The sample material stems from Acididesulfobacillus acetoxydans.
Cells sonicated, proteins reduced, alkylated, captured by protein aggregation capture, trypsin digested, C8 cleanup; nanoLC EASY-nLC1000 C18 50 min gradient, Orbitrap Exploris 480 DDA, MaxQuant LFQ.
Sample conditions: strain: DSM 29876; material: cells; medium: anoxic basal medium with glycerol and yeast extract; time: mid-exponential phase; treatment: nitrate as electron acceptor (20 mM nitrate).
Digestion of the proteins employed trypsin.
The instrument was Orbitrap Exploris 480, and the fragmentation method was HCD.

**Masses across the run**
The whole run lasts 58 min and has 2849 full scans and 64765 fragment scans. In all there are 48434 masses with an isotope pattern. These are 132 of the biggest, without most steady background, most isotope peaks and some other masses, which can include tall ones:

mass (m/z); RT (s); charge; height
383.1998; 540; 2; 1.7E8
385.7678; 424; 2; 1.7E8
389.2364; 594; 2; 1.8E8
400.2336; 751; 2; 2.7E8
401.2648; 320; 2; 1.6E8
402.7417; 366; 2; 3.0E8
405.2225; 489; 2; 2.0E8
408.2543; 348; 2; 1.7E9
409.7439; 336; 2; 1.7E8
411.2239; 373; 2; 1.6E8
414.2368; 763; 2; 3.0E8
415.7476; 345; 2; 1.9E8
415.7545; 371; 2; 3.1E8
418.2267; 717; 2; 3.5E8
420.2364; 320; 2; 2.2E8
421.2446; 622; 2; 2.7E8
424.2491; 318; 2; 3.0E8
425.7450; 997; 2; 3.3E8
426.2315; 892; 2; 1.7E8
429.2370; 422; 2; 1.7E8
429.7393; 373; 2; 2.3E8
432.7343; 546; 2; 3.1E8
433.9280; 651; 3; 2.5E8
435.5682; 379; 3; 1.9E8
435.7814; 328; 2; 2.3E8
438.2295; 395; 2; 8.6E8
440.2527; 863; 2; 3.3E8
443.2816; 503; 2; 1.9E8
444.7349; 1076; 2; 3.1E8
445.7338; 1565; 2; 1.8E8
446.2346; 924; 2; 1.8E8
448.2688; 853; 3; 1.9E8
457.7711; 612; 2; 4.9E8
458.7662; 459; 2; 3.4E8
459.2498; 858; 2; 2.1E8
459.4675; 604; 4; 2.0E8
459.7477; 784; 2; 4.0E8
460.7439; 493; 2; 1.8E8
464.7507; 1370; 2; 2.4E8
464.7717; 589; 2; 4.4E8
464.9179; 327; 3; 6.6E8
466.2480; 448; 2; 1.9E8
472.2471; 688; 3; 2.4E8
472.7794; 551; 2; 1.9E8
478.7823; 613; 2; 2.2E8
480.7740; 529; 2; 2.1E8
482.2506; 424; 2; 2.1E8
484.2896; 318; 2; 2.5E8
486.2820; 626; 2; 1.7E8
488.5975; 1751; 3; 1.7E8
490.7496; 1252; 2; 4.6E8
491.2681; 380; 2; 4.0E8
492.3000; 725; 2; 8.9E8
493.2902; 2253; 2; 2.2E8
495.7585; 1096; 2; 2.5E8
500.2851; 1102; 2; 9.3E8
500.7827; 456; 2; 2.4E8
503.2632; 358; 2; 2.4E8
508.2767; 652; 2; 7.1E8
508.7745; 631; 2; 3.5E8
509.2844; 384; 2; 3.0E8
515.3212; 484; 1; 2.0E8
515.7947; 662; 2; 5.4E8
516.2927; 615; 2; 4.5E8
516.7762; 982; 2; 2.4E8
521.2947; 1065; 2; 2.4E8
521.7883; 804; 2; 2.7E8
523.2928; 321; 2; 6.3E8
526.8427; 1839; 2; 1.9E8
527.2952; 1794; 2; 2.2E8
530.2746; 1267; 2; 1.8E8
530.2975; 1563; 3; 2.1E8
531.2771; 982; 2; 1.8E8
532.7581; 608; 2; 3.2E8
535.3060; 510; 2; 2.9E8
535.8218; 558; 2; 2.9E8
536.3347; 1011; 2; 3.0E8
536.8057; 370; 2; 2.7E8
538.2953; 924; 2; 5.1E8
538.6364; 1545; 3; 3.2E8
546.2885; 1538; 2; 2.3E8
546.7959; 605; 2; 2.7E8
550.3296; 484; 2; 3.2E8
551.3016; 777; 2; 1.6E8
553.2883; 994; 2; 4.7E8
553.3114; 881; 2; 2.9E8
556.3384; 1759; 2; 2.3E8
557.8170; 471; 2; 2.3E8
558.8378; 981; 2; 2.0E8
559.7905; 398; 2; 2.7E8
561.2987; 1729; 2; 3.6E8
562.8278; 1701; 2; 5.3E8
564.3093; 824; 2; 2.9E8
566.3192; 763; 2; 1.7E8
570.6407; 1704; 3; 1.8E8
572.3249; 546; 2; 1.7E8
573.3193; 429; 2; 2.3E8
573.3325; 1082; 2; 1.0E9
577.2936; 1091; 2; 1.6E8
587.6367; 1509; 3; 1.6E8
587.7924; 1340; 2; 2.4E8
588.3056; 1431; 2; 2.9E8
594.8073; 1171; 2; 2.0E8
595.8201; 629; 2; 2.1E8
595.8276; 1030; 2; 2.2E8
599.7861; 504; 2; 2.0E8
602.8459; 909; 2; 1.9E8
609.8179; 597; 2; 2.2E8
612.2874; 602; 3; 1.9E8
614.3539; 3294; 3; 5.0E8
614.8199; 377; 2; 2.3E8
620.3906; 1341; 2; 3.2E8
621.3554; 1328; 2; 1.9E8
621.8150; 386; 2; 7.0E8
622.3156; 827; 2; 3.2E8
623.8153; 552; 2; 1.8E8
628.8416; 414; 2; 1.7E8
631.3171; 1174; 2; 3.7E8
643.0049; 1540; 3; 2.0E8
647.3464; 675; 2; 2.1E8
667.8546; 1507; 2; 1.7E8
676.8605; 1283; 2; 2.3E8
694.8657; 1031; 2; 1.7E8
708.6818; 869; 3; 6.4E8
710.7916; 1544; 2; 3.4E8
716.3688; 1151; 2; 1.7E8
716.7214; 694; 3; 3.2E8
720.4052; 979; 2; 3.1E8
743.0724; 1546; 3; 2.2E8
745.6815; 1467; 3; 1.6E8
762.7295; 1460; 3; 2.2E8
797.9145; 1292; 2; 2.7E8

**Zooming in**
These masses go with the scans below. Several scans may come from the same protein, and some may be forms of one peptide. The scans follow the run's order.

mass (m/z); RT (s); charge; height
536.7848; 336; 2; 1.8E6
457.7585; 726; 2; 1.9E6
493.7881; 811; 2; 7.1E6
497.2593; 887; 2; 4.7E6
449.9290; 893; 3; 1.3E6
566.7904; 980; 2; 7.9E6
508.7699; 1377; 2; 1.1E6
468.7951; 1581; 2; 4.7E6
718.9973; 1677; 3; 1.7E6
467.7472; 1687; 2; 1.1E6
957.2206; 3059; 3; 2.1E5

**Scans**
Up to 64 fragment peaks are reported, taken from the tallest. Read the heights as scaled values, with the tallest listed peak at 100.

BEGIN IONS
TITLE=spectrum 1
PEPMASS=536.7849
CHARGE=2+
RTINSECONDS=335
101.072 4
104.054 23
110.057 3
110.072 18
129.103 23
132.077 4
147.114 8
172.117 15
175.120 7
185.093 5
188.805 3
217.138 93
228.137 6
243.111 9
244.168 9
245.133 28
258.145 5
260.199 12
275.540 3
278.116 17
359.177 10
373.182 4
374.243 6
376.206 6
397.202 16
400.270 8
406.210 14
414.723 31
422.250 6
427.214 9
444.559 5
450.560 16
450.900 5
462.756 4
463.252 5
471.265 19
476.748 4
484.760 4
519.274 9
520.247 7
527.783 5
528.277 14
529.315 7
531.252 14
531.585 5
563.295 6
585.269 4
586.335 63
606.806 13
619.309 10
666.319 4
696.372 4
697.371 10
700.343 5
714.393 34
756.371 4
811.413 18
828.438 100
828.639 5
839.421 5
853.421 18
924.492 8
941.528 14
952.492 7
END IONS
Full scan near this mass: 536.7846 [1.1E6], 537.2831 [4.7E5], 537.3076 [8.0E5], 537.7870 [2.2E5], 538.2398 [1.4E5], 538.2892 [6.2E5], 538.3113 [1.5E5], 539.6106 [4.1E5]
Peak assignments:
828.438: y7+
217.138: a2+
586.335: y5+
714.393: y6+
414.723: y7++
245.133: b2+
104.054: immonium M
129.103: y1-H2O+
471.265: y8++
811.413: y7-NH3+
941.528: y8+
528.277: prec-NH3++
406.210: y7-NH3++
359.177: b3+
697.371: y6-NH3+
244.168: y2+
243.111: NQ internal
147.114: y1+
924.492: y8-NH3+
400.270: y3+
529.315: y4+
228.137: LN internal
527.783: prec-H2O++
462.756: y8-NH3++
101.072: immonium Q
Call: MLNQGERPK, secure
Protein: 5-formyltetrahydrofolate cyclo-ligase-like domain protein (DEACI_1651, A0A8S0W2U0)

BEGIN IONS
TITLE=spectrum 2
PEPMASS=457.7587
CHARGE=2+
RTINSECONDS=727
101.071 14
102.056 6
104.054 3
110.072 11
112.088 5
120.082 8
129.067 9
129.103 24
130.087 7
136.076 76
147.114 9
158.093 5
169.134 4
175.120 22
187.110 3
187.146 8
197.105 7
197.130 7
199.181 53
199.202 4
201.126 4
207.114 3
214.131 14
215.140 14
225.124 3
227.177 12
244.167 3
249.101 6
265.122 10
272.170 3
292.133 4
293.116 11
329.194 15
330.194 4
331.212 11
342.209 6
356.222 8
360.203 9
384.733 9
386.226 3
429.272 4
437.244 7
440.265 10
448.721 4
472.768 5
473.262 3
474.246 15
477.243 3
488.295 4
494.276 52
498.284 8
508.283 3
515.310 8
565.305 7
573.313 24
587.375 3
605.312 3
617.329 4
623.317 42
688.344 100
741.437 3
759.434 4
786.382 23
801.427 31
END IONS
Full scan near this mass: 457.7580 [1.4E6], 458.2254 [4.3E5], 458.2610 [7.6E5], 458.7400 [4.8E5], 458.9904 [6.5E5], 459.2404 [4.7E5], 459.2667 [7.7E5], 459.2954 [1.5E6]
Peak assignments:
688.344: y6+
199.181: a2+
801.427: y7+
573.313: y5+
175.120: y1+
474.246: y4+
227.177: b2+
360.203: y3+
342.209: b3+
112.088: immonium R-NH3
158.093: y1-NH3+
Call: LLDVNNAR, secure
Protein: Acetate kinase (DEACI_2531, A0A8S0WZP9)

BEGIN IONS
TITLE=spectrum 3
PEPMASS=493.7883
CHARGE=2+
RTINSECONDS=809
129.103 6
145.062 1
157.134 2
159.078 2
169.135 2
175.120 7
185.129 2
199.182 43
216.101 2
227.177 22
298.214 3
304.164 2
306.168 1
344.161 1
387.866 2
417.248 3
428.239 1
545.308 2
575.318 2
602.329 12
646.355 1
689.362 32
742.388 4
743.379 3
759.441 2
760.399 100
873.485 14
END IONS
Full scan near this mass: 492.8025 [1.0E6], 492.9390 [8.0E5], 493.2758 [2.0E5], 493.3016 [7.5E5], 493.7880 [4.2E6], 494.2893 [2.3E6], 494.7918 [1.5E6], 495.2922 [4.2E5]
Peak assignments:
760.399: y7+
199.182: a2+
689.362: y6+
227.177: b2+
873.485: y8+
602.329: y5+
175.120: y1+
742.388: y7-H2O+
743.379: y7-NH3+
417.248: y3+
298.214: b3+
157.134: LA-CO internal
545.308: y4+
185.129: LA internal
159.078: AS internal
216.101: ASG internal
304.164: y2+
428.239: y8-H2O++
145.062: SG internal
344.161: ASGQ internal
Call: LLASGQLER, secure
Protein: Phosphoribosylglycinamide formyltransferase (purN, A0A8S0WFE9)

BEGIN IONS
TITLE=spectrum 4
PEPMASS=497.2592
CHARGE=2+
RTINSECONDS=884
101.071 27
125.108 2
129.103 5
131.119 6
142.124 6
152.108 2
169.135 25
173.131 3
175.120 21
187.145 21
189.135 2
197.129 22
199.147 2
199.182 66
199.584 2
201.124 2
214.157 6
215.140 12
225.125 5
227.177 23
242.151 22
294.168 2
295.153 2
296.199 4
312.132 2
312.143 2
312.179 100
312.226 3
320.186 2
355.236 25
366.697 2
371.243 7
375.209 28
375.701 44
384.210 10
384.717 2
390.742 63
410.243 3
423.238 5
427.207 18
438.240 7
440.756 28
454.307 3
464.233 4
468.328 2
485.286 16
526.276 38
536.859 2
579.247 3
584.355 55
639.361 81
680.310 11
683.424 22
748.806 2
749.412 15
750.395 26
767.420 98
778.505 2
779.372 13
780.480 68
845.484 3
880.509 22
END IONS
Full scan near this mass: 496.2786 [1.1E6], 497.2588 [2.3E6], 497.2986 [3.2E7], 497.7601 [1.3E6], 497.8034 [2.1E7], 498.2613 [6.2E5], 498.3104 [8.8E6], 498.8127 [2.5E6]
Peak assignments:
197.129: b2-H2O+
175.120: y1+
187.145: a2+
779.372: y7+
215.140: b2+
680.310: y6+
464.233: y4+
296.199: b3-H2O+
579.247: y5+
Call: LTVTDMGTR, probable
Protein: Uncharacterized protein (DEACI_1894, A0A8S0X505)
Apparently also in the isolation window: ITPVVNPVR [z=2] - y3+ 371.243, y4+ 485.286, y5+ 584.355, y6+ 683.424, y7+ 780.480

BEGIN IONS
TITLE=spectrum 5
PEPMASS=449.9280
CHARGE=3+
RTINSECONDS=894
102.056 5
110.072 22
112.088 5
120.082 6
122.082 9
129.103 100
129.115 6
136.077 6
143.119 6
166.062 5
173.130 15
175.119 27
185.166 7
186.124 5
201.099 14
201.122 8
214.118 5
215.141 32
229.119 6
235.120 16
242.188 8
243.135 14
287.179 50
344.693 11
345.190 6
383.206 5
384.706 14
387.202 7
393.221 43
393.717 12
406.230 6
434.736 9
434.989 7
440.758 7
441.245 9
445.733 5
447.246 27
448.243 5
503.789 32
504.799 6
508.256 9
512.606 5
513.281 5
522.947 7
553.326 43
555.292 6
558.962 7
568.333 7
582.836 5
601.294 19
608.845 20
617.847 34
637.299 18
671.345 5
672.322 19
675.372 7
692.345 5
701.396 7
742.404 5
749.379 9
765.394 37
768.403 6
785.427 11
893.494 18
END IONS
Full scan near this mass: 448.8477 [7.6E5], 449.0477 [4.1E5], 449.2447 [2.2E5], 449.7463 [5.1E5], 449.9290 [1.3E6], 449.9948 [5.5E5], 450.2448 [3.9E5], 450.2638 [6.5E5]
Peak assignments:
393.221: y3+
553.326: y9++
765.394: y6+
617.847: y10++
503.789: y8++
215.141: a2+
447.246: y7++
175.119: y1+
608.845: y10-H2O++
637.299: y5+
893.494: y7+
243.135: b2+
508.256: y4+
129.115: immonium R
120.082: immonium F
112.088: immonium R-NH3
102.056: immonium E
383.206: y6++
Call: LEVLKKEDFAR, secure
Protein: Methyltransferase (DEACI_1618, A0A8S0Y4Y1)

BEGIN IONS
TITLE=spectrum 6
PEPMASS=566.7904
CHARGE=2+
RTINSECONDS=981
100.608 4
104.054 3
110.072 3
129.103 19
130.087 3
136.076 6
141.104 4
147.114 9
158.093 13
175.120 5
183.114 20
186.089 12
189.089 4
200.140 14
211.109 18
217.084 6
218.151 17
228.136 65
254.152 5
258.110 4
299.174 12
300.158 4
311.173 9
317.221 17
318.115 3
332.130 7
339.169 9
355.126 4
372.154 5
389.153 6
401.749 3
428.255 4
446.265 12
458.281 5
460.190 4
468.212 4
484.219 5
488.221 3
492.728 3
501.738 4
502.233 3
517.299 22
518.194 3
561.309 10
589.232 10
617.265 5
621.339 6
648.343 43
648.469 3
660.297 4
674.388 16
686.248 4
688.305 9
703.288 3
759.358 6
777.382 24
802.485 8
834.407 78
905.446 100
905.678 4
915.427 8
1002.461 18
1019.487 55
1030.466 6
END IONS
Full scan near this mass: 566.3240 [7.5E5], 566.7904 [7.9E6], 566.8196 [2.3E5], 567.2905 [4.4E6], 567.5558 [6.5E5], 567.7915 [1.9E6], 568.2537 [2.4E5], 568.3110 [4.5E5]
Peak assignments:
905.446: y9+
834.407: y8+
228.136: b2+
1019.487: y10+
648.343: y6+
777.382: y7+
517.299: y5+
129.103: y1-H2O+
211.109: b2-NH3+
1002.461: y10-NH3+
317.221: y3+
218.151: y2+
200.140: a2+
158.093: NA-CO internal
446.265: y4+
186.089: NA internal
299.174: b3+
147.114: y1+
339.169: b4-NH3+
915.427: b9+
332.130: EMA internal
389.153: AGEM internal
372.154: NAGE internal
468.212: b5-NH3+
300.158: AEV internal
501.738: y10-NH3++
258.110: AGE internal
428.255: y4-H2O+
130.087: y1-NH3+
318.115: GEM internal
104.054: immonium M
Call: INAGEMAEVAK, secure
Protein: Uncharacterized protein (DEACI_1894, A0A8S0X505)

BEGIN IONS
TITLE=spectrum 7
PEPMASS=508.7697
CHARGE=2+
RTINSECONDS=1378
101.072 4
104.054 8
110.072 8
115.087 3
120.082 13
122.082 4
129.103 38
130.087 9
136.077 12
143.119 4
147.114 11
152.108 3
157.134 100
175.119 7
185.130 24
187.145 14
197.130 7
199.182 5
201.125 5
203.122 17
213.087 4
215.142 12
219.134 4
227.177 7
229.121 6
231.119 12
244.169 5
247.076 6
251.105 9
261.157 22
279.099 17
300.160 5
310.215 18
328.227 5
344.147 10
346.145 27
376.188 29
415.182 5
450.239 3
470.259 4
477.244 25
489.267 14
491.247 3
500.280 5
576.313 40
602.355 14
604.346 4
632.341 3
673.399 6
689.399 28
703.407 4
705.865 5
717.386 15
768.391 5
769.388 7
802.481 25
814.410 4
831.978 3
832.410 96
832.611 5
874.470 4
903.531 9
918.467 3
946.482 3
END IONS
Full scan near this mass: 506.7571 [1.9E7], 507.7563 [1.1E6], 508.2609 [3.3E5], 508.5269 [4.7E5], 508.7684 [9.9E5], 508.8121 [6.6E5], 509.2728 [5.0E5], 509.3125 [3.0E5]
Peak assignments:
157.134: a2+
832.410: y8+
129.103: y1-H2O+
376.188: y4+
185.130: b2+
261.157: y3+
717.386: y7+
489.267: y5+
602.355: y6+
147.114: y1+
344.147: IDD internal
130.087: y1-NH3+
227.177: LI internal
229.121: ID internal
300.160: b3+
201.125: ID-CO internal
415.182: b4+
199.182: LI-CO internal
814.410: y8-H2O+
Call: AIDDLIDGGK, secure
Protein: Uncharacterized protein (DEACI_1894, A0A8S0X505)
Apparently also in the isolation window: LTLLVTGGSR [z=2] - y1+ 175.119, b2+ 215.142, b3+ 328.227, y5+ 477.244, y6+ 576.313, y7+ 689.399, y8+ 802.481, y9+ 903.531

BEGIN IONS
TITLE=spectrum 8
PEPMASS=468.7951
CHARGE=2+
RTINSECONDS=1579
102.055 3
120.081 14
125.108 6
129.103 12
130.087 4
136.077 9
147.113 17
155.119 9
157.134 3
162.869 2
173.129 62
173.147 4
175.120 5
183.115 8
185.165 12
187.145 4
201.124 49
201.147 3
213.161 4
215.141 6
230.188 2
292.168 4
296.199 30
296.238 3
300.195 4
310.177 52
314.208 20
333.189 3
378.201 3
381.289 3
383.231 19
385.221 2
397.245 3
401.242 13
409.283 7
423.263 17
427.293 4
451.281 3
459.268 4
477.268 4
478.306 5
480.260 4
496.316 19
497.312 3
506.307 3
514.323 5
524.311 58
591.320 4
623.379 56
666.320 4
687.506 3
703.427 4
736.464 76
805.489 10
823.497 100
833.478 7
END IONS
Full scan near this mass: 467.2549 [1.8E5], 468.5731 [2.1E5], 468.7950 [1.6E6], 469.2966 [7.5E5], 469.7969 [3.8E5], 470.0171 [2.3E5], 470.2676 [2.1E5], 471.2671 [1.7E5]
Peak assignments:
823.497: y7+
736.464: y6+
173.129: a2+
524.311: y4+
623.379: y5+
310.177: y2+
201.124: b2+
296.199: b3-H2O+
314.208: b3+
496.316: b5-H2O+
147.113: y1+
423.263: y3+
401.242: SLVT internal
185.165: LV-CO internal
129.103: y1-H2O+
805.489: y7-H2O+
136.077: immonium Y
183.115: b2-H2O+
215.141: TI internal
514.323: b5+
300.195: SLV internal
213.161: LV internal
427.293: LVTI internal
130.087: y1-NH3+
187.145: TI-CO internal
292.168: y2-H2O+
Call: LSLVTIYK, secure
Protein: Uncharacterized protein (DEACI_1894, A0A8S0X505)
Apparently also in the isolation window: KDLAYFGEFGTR [z=3] - y1+ 175.120, y3+ 333.189, y4+ 480.260, b5+ 591.320, y6+ 666.320

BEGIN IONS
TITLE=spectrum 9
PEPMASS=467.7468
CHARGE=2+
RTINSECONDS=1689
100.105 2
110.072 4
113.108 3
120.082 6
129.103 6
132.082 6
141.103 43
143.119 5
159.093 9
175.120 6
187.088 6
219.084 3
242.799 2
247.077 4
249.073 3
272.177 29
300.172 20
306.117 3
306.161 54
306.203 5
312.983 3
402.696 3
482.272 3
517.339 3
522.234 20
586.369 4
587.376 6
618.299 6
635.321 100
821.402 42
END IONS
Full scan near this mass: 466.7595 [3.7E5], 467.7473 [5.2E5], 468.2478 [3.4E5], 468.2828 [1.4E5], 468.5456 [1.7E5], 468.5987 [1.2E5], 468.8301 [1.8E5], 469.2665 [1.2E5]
Peak assignments:
635.321: y5+
306.161: y2+
821.402: y6+
272.177: a2+
522.234: y4+
300.172: b2+
159.093: immonium W
175.120: y1+
618.299: y5-NH3+
247.077: DM internal
Call: IWLTDMR, secure
Protein: Acetate kinase (DEACI_2531, A0A8S0WZP9)

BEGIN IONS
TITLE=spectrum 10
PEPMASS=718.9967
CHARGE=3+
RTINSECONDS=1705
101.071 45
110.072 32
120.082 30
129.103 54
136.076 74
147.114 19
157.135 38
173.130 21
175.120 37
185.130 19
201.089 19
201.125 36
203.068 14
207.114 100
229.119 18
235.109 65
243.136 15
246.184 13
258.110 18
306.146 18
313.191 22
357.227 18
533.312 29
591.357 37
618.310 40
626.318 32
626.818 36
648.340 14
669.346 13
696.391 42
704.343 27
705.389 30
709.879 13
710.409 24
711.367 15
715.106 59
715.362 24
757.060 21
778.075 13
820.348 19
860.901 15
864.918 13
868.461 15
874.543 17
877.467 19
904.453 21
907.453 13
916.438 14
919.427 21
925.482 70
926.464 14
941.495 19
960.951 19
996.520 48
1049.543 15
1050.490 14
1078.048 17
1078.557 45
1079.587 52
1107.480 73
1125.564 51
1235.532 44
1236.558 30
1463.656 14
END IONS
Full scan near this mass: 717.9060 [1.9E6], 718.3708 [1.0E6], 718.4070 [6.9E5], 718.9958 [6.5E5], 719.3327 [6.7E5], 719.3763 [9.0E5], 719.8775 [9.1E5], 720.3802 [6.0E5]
Peak assignments: no assignments
Call: not identified
Part of the spectrum fits: ALQEAGYNPFSLK [z=2] - y1+ 147.114, b2+ 185.130, y6+ 705.389, y7+ 868.461, y8+ 925.482, y9+ 996.520, y10+ 1125.564

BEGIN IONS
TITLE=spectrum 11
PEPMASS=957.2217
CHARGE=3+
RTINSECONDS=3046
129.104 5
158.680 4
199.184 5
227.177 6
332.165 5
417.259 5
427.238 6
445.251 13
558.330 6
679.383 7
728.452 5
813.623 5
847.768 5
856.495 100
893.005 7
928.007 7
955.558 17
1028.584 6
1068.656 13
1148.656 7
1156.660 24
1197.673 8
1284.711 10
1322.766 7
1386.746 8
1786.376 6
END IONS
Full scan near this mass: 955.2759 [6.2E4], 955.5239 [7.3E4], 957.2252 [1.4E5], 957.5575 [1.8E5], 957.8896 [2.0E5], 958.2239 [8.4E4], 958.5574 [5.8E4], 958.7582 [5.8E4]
Peak assignments:
856.495: y8+
1156.660: y22++
955.558: y9+
1068.656: y10+
445.251: b4+
1284.711: y12+
1197.673: y11+
893.005: b17-NH3++
227.177: b2+
427.238: b4-H2O+
558.330: b5+
199.184: a2+
332.165: LSM internal
417.259: a4+
Call: LLSMLPPLHVALAQTSELVPTVAEALR, probable
Protein: 5-formyltetrahydrofolate cyclo-ligase-like domain protein (DEACI_1651, A0A8S0W2U0)

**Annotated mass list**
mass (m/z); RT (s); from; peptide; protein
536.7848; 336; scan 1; MLNQGERPK; 5-formyltetrahydrofolate cyclo-ligase-like domain protein (A0A8S0W2U0)
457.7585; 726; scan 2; LLDVNNAR; Acetate kinase (A0A8S0WZP9)
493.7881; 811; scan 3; LLASGQLER; purN
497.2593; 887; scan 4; LTVTDMGTR; Uncharacterized protein (A0A8S0X505)
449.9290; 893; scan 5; LEVLKKEDFAR; Methyltransferase (A0A8S0Y4Y1)
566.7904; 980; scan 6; INAGEMAEVAK; Uncharacterized protein (A0A8S0X505)
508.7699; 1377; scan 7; AIDDLIDGGK; Uncharacterized protein (A0A8S0X505)
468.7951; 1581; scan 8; LSLVTIYK; Uncharacterized protein (A0A8S0X505)
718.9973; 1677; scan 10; unknown; -
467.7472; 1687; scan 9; IWLTDMR; Acetate kinase (A0A8S0WZP9)
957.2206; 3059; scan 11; LLSMLPPLHVALAQTSELVPTVAEALR; 5-formyltetrahydrofolate cyclo-ligase-like domain protein (A0A8S0W2U0)

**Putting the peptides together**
- Scans 1 and 11: 2 peptides of 5-formyltetrahydrofolate cyclo-ligase-like domain protein (DEACI_1651, A0A8S0W2U0). These scans cover residues 1-9 and 115-141 of its 192 residues.
- Scans 2 and 9: 2 peptides of Acetate kinase (DEACI_2531, A0A8S0WZP9). These scans cover residues 164-171 and 292-298 of its 308 residues.
- Scans 4, 6, 7 and 8: 4 peptides of Uncharacterized protein (DEACI_1894, A0A8S0X505). These scans cover residues 41-67 and 86-96 of its 147 residues.